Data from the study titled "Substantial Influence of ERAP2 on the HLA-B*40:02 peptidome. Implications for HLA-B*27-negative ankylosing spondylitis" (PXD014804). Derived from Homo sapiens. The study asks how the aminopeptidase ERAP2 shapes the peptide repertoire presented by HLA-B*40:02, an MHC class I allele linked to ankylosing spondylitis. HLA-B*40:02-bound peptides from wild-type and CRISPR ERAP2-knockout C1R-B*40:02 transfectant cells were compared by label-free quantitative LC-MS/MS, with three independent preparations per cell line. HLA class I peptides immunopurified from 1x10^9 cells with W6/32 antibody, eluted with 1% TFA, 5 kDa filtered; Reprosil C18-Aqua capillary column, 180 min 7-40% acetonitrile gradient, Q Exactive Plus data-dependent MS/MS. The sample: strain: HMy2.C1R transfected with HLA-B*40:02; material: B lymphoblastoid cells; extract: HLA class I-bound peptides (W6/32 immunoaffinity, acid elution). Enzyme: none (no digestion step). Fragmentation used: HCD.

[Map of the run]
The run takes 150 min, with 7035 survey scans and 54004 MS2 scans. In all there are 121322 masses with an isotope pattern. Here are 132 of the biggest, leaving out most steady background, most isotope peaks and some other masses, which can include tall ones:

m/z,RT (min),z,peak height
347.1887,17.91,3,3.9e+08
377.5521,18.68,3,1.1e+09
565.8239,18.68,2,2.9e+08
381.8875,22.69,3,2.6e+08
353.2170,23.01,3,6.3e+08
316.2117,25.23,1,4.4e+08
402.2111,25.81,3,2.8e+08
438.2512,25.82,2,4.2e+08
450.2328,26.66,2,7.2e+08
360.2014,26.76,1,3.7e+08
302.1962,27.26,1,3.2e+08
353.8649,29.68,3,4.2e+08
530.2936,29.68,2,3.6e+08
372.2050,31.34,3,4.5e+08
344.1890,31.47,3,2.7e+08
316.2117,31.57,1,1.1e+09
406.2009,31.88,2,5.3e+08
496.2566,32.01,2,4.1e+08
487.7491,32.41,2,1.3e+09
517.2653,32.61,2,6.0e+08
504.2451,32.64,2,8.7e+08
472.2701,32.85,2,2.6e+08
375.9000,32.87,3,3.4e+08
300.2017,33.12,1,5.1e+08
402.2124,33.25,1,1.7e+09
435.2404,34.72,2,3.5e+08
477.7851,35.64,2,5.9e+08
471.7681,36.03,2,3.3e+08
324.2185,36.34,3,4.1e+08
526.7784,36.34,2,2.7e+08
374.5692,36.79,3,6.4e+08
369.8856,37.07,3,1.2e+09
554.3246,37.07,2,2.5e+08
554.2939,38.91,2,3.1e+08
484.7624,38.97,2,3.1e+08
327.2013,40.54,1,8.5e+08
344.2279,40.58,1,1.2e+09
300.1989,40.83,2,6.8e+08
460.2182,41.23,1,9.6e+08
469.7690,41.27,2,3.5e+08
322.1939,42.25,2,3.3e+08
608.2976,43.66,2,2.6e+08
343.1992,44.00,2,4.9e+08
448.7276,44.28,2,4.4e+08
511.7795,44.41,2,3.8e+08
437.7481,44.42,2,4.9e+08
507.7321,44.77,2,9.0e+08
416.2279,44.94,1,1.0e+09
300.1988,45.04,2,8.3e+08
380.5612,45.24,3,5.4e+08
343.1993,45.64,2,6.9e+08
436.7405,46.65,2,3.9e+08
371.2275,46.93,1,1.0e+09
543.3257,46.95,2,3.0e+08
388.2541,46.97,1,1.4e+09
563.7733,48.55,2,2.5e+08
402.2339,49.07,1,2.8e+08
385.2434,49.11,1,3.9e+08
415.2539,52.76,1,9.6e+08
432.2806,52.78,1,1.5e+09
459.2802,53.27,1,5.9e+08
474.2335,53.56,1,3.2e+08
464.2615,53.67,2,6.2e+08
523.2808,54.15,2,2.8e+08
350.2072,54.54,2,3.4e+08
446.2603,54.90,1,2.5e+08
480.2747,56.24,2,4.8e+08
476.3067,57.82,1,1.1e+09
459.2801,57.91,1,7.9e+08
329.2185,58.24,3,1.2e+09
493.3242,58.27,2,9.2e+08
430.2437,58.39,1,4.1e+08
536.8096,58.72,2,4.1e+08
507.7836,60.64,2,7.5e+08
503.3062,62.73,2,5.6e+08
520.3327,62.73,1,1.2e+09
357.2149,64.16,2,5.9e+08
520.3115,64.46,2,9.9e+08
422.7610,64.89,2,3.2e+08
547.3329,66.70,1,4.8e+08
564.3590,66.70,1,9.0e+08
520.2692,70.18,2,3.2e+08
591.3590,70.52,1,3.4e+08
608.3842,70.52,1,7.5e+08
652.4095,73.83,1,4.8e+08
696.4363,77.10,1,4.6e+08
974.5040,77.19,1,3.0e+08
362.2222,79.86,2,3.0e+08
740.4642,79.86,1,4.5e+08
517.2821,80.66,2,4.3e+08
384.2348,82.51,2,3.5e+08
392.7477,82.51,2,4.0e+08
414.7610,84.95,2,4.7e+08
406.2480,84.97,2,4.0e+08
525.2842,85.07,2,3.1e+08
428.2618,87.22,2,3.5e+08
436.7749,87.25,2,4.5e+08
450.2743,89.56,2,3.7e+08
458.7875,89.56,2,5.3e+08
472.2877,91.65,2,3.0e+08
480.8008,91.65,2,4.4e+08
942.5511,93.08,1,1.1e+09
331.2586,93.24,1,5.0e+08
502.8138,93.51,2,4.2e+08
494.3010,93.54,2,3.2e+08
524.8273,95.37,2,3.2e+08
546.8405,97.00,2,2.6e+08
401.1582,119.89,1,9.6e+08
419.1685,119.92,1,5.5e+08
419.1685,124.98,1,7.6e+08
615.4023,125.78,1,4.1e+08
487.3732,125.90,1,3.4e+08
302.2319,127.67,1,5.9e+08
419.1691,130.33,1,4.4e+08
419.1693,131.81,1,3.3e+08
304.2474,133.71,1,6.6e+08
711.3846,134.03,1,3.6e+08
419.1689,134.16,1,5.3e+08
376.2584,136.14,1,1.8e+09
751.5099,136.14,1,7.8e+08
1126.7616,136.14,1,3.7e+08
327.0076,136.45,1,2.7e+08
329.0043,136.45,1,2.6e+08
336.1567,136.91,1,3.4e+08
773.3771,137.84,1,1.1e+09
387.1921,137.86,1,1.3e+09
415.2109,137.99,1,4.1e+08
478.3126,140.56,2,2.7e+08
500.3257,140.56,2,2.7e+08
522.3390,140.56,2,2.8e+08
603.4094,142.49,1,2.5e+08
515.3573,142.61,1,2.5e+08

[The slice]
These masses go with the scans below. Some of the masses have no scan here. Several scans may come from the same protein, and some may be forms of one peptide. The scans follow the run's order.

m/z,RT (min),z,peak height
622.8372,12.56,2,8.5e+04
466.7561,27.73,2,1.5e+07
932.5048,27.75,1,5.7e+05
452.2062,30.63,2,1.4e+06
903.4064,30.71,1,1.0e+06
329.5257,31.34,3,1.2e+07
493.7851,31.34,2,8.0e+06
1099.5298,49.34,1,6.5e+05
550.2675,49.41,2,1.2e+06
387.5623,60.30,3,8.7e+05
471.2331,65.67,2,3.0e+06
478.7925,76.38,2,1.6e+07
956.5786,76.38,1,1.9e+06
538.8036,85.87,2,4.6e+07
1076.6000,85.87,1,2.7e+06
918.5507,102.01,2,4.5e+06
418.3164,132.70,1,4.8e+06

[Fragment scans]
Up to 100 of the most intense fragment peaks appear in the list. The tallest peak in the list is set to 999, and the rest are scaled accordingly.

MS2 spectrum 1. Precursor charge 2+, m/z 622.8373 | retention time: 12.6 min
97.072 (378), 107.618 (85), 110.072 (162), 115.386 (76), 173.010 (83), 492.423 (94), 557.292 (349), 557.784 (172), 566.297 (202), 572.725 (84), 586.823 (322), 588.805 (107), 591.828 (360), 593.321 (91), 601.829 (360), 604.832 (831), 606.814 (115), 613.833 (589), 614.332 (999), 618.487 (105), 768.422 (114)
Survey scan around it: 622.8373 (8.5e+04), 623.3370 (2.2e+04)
First choice: no confident match

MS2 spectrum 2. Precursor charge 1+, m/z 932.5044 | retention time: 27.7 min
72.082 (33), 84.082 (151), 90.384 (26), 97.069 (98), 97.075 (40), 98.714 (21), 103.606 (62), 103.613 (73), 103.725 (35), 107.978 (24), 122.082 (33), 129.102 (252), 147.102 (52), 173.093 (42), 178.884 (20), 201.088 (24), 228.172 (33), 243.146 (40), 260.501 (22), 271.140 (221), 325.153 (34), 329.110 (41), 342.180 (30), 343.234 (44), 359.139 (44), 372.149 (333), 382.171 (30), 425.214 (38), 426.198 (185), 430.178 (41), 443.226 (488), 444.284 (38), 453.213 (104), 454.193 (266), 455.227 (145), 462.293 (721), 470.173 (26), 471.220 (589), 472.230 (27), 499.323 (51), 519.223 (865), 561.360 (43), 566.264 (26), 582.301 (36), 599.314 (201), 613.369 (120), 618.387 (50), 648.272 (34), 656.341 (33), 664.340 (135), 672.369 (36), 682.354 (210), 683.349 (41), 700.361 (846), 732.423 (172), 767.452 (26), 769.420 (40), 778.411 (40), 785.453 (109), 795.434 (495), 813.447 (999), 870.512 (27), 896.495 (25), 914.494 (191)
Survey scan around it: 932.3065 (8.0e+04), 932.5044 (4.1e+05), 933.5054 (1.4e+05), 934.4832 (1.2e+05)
First choice: AENGVKTIT
ID confidence: 99%
Protein: Perilipin-2 (PLIN2, Q99541)
Fragment matches: 813.447 -> b8, 700.361 -> b7, 462.293 -> y4, 471.220 -> b5, 795.434 -> b8-18, 443.226 -> a5, 372.149 -> b4, 454.193 -> b5-17, 271.140 -> NGV internal, 682.354 -> b7-18, 599.314 -> b6, 914.494 -> parent-18, 732.423 -> y7, 84.082 -> imm K-17, 785.453 -> a8, 453.213 -> b5-18, 618.387 -> y6, 343.234 -> KTI internal, 561.360 -> y5, 173.093 -> a2, 444.284 -> y4-18, 672.369 -> a7, 72.082 -> imm V, 228.172 -> VK internal, 201.088 -> b2

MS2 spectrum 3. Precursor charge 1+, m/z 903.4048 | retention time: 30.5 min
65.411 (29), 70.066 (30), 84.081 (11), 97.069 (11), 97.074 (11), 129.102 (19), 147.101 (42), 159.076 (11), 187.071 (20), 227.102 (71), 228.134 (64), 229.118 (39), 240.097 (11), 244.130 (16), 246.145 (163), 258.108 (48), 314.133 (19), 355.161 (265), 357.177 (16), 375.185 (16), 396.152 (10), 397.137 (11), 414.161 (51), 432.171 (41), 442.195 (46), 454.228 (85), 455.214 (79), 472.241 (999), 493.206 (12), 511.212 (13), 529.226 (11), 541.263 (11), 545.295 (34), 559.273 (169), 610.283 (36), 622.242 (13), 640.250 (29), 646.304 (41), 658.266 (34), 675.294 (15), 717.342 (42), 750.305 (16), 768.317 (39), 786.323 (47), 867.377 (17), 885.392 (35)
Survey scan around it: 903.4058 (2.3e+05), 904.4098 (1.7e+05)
First choice: GEASSPEQV
ID confidence: 99%
Protein: Protein tyrosine phosphatase receptor type C-associated protein (PTPRCAP, Q14761)
Fragment matches: 472.241 -> y4, 355.161 -> PEQ internal, 559.273 -> y5, 246.145 -> y2, 454.228 -> y4-18, 455.214 -> y4-17, 227.102 -> PE internal, 228.134 -> y2-18, 414.161 -> b5-18, 258.108 -> b3, 786.323 -> b8, 442.195 -> SPEQ internal, 717.342 -> y7, 432.171 -> b5, 646.304 -> y6, 768.317 -> b8-18, 885.392 -> parent-18, 658.266 -> b7, 70.066 -> imm P, 640.250 -> b7-18, 187.071 -> b2, 314.133 -> SPE internal, 357.177 -> y3-18, 375.185 -> y3, 511.212 -> b6-18, 541.263 -> y5-18, 529.226 -> b6, 159.076 -> a2

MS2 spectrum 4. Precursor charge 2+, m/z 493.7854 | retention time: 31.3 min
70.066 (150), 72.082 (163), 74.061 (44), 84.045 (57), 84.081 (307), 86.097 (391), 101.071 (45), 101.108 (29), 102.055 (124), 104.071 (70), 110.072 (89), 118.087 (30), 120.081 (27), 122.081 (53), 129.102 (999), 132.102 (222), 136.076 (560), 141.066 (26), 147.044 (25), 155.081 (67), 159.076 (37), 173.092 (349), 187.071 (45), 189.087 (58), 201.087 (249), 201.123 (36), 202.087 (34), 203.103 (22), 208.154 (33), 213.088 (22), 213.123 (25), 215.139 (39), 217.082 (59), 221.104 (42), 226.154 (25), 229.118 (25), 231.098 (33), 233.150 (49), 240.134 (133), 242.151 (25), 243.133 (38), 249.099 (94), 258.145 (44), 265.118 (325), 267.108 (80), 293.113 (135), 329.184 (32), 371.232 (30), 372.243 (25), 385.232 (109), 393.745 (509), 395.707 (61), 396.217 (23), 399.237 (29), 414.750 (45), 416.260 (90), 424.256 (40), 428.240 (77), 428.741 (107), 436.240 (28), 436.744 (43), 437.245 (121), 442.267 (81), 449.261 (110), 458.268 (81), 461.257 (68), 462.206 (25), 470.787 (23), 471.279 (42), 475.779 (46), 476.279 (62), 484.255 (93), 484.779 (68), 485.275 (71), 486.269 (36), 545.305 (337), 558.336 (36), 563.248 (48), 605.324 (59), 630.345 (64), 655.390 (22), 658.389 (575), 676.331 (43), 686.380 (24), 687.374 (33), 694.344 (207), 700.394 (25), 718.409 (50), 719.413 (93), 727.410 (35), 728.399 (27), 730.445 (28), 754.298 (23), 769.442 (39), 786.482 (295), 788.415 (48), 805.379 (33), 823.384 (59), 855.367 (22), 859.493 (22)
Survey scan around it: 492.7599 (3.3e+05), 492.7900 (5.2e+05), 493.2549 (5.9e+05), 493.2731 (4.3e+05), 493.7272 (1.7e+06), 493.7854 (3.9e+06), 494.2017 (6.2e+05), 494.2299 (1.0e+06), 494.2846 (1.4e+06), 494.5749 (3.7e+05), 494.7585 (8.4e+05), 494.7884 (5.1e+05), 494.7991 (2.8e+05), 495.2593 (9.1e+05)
First choice: AEKLERQL
ID confidence: 99%
Protein: Ribosome biogenesis protein NOP53 (NOP53, Q9NZM5)
Fragment matches: 658.389 -> y5, 393.745 -> y6(2+), 86.097 -> imm L/I, 173.092 -> a2, 545.305 -> y4, 84.081 -> imm K-17, 786.482 -> y6, 201.087 -> b2, 132.102 -> y1, 102.055 -> imm E, 449.261 -> y7-18(2+), 385.232 -> y6-17(2+), 416.260 -> y3, 442.267 -> b4, 458.268 -> y7(2+), 428.240 -> b7(2+), 485.275 -> parent-17(2+), 484.779 -> parent-18(2+), 84.045 -> imm E-18, 101.071 -> imm Q, 424.256 -> b4-18, 243.133 -> y2-17, 727.410 -> b6, 329.184 -> b3, 371.232 -> EKL internal, 101.108 -> imm K, 399.237 -> y3-17, 242.151 -> y2-18, 213.123 -> b4-17(2+)

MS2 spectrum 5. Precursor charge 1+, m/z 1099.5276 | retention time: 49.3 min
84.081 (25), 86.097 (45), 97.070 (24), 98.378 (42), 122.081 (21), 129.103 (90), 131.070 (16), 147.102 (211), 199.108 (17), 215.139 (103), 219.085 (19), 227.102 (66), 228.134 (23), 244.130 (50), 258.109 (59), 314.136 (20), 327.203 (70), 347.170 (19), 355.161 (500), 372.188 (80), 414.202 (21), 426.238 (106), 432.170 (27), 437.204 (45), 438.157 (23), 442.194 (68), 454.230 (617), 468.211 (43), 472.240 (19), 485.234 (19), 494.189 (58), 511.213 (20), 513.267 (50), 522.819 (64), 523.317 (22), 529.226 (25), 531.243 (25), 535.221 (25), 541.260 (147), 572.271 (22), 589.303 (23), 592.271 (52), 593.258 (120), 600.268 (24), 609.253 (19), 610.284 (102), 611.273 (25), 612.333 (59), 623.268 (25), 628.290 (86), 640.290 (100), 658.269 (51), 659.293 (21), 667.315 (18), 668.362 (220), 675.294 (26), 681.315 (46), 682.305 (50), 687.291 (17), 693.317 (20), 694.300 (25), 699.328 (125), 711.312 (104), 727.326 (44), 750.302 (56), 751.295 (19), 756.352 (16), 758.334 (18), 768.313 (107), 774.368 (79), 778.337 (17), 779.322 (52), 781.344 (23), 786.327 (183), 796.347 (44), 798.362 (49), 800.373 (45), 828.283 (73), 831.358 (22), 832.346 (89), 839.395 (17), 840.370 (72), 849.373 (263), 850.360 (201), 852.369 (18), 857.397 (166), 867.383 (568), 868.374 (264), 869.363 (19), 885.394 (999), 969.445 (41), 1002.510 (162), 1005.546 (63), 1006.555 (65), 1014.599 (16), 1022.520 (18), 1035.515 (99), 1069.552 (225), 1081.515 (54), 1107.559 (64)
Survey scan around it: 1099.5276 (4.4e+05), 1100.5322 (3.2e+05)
Relative to scan 3, this peptide measures about 196.12 Da heavier. The peaks in common include scan 3's b3, b5, b6, b7 and b8. Shifted by that mass: scan 3's y4 to 668.362 (y6 here).
First choice: GEASSPEQVPV
ID confidence: 98%
Protein: Protein tyrosine phosphatase receptor type C-associated protein (PTPRCAP, Q14761)
Fragment matches: 885.394 -> b9, 454.230 -> PEQV internal, 867.383 -> b9-18, 355.161 -> PEQ internal, 868.374 -> b9-17, 668.362 -> y6, 786.327 -> b8, 857.397 -> a9, 768.313 -> b8-18, 215.139 -> y2, 442.194 -> SPEQ internal, 258.109 -> b3, 1081.515 -> parent-18, 658.269 -> b7, 432.170 -> b5, 529.226 -> b6, 511.213 -> b6-18, 314.136 -> SPE internal, 758.334 -> a8

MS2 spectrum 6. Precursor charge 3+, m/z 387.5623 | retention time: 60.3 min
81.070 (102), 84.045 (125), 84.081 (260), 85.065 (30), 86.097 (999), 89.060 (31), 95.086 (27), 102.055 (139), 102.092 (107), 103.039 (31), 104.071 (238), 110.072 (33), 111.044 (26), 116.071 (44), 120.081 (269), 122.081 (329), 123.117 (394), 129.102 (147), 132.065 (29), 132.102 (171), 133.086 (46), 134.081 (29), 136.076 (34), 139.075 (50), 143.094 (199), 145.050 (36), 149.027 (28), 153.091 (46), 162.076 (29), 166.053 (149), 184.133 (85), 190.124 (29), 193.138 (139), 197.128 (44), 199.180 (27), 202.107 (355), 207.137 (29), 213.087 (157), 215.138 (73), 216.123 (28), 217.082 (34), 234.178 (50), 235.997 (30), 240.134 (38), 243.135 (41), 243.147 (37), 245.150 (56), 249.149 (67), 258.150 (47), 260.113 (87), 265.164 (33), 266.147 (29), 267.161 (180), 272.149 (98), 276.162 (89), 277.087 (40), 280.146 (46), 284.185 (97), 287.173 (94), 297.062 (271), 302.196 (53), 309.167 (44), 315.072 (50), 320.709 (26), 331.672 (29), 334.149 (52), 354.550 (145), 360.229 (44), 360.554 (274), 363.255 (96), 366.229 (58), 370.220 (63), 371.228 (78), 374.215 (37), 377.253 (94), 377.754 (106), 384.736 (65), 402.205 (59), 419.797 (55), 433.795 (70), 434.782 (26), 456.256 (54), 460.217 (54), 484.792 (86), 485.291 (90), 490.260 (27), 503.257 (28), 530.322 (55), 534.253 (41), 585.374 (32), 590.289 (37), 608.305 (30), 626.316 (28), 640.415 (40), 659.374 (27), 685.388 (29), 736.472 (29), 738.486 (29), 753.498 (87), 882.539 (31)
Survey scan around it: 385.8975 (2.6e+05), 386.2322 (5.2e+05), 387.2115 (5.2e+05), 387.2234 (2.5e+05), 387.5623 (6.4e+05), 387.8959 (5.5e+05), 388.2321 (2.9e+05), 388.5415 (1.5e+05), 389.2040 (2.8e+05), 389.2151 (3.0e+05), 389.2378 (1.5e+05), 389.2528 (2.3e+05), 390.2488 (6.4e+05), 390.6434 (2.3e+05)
First choice: KERILILEM(ox)
ID confidence: 99%
Protein: Thyroid receptor-interacting protein 11 (TRIP11, Q15643)
Fragment matches: 86.097 -> imm L/I, 84.081 -> imm K-17, 166.053 -> y1, 102.055 -> imm E, 84.045 -> imm E-18, 377.253 -> b6(2+), 753.498 -> b6, 433.795 -> b7(2+), 366.229 -> parent-64(3+), 277.087 -> y2-18, 640.415 -> b5, 240.134 -> b2-18, 736.472 -> b6-17, 503.257 -> y4-18, 320.709 -> b5(2+)

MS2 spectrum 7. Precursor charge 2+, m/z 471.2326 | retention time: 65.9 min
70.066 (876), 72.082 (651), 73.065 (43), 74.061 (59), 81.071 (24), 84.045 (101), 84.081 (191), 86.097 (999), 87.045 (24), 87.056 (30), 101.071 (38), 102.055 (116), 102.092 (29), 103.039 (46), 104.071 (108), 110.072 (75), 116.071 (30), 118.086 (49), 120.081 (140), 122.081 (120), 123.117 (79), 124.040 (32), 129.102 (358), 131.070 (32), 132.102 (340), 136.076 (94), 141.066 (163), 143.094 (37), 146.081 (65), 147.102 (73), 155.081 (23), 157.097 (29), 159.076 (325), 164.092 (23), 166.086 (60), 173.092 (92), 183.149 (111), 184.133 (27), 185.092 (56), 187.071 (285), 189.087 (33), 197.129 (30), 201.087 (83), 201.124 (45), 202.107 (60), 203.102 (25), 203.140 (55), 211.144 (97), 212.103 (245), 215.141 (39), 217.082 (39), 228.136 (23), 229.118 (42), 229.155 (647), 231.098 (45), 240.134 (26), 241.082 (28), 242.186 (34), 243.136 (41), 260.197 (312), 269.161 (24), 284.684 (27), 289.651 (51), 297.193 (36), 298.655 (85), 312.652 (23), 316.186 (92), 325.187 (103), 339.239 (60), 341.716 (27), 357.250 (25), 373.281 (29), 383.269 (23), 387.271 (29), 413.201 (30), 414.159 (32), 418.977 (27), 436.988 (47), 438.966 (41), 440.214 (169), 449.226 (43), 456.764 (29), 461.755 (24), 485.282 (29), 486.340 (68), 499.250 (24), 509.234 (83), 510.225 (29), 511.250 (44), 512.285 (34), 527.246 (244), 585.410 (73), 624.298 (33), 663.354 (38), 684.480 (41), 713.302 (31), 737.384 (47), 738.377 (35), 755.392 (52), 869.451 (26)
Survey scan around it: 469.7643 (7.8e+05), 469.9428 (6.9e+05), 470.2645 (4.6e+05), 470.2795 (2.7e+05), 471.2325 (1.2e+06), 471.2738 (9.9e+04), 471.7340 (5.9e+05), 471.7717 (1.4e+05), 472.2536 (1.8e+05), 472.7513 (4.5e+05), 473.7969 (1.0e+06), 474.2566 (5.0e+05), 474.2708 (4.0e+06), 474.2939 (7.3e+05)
First choice: GEPNIDSPL
ID confidence: 95%
Protein: Ubiquitin-conjugating enzyme E2 C (UBE2C, O00762)
Fragment matches: 86.097 -> imm L/I, 70.066 -> imm P, 229.155 -> y2, 132.102 -> y1, 159.076 -> a2, 187.071 -> b2, 527.246 -> PNIDS internal, 440.214 -> PNID internal, 102.055 -> imm E, 325.187 -> PNI internal, 84.045 -> imm E-18, 211.144 -> y2-18, 316.186 -> y3, 755.392 -> y7, 737.384 -> y7-18, 511.250 -> b5, 624.298 -> PNIDSP internal, 713.302 -> b7, 87.056 -> imm N, 413.201 -> y4-18

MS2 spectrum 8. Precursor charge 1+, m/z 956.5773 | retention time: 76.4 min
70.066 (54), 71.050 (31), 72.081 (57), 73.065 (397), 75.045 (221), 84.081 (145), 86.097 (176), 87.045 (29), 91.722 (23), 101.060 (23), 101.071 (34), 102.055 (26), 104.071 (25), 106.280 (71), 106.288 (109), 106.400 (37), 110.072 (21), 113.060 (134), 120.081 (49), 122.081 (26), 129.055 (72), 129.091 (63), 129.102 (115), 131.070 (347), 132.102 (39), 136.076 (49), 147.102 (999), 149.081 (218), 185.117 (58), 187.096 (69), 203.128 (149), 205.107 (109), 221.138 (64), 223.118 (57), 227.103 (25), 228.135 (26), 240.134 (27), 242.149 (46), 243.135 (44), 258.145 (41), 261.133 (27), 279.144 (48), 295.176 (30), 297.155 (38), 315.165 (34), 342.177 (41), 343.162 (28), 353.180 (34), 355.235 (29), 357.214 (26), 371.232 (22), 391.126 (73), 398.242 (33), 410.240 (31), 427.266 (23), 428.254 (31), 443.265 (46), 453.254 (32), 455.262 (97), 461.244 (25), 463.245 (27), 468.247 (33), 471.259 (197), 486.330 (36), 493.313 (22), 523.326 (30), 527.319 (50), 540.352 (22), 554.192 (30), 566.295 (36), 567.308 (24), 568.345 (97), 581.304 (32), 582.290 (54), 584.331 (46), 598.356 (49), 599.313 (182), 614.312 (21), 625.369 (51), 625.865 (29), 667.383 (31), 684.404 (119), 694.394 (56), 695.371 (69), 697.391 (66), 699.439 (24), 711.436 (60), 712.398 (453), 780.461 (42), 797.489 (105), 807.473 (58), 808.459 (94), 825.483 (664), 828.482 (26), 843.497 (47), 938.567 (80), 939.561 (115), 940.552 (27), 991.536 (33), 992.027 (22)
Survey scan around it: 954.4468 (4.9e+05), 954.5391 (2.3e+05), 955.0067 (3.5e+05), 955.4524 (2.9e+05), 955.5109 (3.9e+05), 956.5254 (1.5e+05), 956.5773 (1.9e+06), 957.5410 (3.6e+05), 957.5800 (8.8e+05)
First choice: KEGGVQLLL
ID confidence: 99%
Protein: Septin-7 (SEPTIN7, Q16181)
Fragment matches: 825.483 -> b8, 712.398 -> b7, 471.259 -> b5, 599.313 -> b6, 86.097 -> imm L/I, 84.081 -> imm K-17, 684.404 -> a7, 797.489 -> a8, 808.459 -> b8-17, 938.567 -> parent-18, 695.371 -> b7-17, 807.473 -> b8-18, 72.081 -> imm V, 694.394 -> b7-18, 582.290 -> b6-17, 258.145 -> b2, 342.177 -> GGVQ internal, 132.102 -> y1, 486.330 -> y4, 315.165 -> b3, 101.071 -> imm Q, 398.242 -> GVQL internal, 581.304 -> b6-18, 355.235 -> QLL internal, 343.162 -> EGGV internal, 828.482 -> y8, 102.055 -> imm E, 699.439 -> y7

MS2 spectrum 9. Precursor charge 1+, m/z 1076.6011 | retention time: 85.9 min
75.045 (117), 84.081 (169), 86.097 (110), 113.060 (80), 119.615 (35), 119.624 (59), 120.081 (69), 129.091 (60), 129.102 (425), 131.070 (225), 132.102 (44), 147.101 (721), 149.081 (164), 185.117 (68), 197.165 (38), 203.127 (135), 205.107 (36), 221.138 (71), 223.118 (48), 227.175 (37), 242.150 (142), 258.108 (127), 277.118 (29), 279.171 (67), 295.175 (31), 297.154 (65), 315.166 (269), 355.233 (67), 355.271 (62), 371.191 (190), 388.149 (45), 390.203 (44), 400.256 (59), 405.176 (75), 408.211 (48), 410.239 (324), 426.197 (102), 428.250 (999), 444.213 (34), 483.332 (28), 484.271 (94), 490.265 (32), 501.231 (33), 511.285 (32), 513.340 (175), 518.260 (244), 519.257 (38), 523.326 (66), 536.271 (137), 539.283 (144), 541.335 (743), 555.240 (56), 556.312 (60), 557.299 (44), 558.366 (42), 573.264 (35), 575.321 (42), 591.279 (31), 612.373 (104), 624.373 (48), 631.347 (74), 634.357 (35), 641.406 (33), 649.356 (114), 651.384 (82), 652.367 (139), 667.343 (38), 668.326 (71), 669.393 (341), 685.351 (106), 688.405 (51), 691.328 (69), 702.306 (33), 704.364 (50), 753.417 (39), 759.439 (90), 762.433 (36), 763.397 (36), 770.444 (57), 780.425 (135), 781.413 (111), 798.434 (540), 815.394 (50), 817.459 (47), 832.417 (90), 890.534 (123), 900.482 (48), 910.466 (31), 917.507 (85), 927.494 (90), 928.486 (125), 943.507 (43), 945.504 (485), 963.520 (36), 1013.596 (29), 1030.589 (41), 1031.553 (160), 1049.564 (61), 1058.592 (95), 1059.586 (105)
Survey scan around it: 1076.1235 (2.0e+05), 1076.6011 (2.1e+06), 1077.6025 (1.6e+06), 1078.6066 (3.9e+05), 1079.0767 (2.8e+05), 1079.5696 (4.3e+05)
First choice: GEKIIQEFL
ID confidence: 99%
Protein: DNA mismatch repair protein Msh2 (MSH2, P43246)
Fragment matches: 428.250 -> b4, 541.335 -> b5, 798.434 -> b7, 945.504 -> b8, 669.393 -> b6, 410.239 -> b4-18, 315.166 -> b3, 518.260 -> y4-18, 371.191 -> IQE internal, 513.340 -> a5, 84.081 -> imm K-17, 242.150 -> IQ internal, 652.367 -> b6-17, 536.271 -> y4, 780.425 -> b7-18, 258.108 -> QE internal, 890.534 -> y7, 649.356 -> y5, 781.413 -> b7-17, 86.097 -> imm L/I, 1059.586 -> parent-18 M+1, 1058.592 -> parent-18, 927.494 -> b8-18, 917.507 -> a8, 651.384 -> b6-18, 405.176 -> QEF internal, 631.347 -> y5-18, 120.081 -> imm F, 279.171 -> y2, 355.233 -> IIQ internal, 523.326 -> b5-18, 355.271 -> KII internal, 400.256 -> a4, 770.444 -> a7, 408.211 -> y3, 390.203 -> y3-18, 132.102 -> y1, 227.175 -> II internal, 762.433 -> y6, 277.118 -> EF internal, 483.332 -> KIIQ internal

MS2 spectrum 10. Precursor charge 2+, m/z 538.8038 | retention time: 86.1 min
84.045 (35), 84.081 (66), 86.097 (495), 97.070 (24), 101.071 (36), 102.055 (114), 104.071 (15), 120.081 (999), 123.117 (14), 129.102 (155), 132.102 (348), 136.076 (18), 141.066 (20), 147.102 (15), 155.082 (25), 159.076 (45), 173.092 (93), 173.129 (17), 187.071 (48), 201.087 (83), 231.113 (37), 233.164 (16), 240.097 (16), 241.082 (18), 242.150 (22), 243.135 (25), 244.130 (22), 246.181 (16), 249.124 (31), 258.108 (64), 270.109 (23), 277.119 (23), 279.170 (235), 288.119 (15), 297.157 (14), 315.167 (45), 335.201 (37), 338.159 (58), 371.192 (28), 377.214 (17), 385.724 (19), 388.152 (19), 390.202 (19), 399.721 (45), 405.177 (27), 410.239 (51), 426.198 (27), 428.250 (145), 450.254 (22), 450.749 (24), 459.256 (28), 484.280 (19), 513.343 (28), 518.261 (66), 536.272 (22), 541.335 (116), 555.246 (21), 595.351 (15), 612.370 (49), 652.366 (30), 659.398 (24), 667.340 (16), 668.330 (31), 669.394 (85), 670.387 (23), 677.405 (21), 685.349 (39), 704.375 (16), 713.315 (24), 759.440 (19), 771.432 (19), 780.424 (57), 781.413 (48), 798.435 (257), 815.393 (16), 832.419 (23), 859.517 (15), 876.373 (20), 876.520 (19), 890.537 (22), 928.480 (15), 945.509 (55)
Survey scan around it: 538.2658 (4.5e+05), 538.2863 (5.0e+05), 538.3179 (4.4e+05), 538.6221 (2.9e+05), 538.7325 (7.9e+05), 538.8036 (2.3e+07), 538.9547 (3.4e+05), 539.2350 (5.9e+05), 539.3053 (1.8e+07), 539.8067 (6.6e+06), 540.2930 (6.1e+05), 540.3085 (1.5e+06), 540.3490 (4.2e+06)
The same neutral mass as scan 9, in a different charge state and at about the same time. Shared peaks include that scan's b5, b6, b7, b8, y1, y2, y4 and y7.
First choice: GEKIIQEFL
ID confidence: 99%
Protein: DNA mismatch repair protein Msh2 (MSH2, P43246)
Fragment matches: 120.081 -> imm F, 86.097 -> imm L/I, 132.102 -> y1, 798.435 -> b7, 279.170 -> y2, 428.250 -> b4, 541.335 -> b5, 102.055 -> imm E, 669.394 -> b6, 84.081 -> imm K-17, 518.261 -> y4-18, 258.108 -> QE internal, 780.424 -> b7-18, 945.509 -> b8, 410.239 -> b4-18, 781.413 -> b7-17, 187.071 -> b2, 399.721 -> b7(2+), 159.076 -> a2, 315.167 -> b3, 335.201 -> b6(2+), 101.071 -> imm Q, 84.045 -> imm E-18, 249.124 -> EF-28 internal, 652.366 -> b6-17, 513.343 -> a5, 371.192 -> IQE internal, 405.177 -> QEF internal, 277.119 -> EF internal, 890.537 -> y7, 242.150 -> IQ internal, 536.272 -> y4, 390.202 -> y3-18, 484.280 -> IIQE internal, 240.097 -> QE-18 internal, 928.480 -> b8-17, 297.157 -> b3-18

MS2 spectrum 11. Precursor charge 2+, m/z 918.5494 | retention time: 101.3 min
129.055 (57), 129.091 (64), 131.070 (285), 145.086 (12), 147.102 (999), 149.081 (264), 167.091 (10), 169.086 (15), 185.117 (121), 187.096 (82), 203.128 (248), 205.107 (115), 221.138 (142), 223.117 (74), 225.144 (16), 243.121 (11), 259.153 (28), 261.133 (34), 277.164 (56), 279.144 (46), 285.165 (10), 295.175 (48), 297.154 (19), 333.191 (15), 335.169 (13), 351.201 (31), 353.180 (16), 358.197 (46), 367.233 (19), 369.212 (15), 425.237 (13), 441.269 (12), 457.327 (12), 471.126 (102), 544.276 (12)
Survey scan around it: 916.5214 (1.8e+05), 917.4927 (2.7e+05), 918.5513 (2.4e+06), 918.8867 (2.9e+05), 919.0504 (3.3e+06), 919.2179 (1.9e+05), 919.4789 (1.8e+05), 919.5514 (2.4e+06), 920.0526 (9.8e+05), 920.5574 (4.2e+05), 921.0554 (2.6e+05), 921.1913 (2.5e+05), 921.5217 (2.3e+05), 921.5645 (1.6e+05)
First choice: none found

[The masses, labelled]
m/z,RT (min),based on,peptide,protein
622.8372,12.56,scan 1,unknown,-
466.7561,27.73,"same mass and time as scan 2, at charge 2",AENGVKTIT,PLIN2
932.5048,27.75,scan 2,AENGVKTIT,PLIN2
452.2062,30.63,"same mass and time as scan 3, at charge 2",GEASSPEQV,PTPRCAP
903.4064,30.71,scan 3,GEASSPEQV,PTPRCAP
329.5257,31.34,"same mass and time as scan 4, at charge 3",AEKLERQL,NOP53
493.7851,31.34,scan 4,AEKLERQL,NOP53
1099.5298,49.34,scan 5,GEASSPEQVPV,PTPRCAP
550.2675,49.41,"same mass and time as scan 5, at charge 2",GEASSPEQVPV,PTPRCAP
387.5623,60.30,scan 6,KERILILEM(ox),TRIP11
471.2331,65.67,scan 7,GEPNIDSPL,UBE2C
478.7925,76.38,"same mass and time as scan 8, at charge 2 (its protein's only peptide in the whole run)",KEGGVQLLL,SEPTIN7 (rests on one peptide)
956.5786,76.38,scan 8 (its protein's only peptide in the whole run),KEGGVQLLL,SEPTIN7 (rests on one peptide)
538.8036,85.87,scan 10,GEKIIQEFL,MSH2
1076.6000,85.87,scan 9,GEKIIQEFL,MSH2
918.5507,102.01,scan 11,unknown,-
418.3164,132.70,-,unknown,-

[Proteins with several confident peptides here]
- Scans 3 and 5: 2 peptides of Protein tyrosine phosphatase receptor type C-associated protein (PTPRCAP, Q14761). These scans cover residues 135-145 of its 206 residues.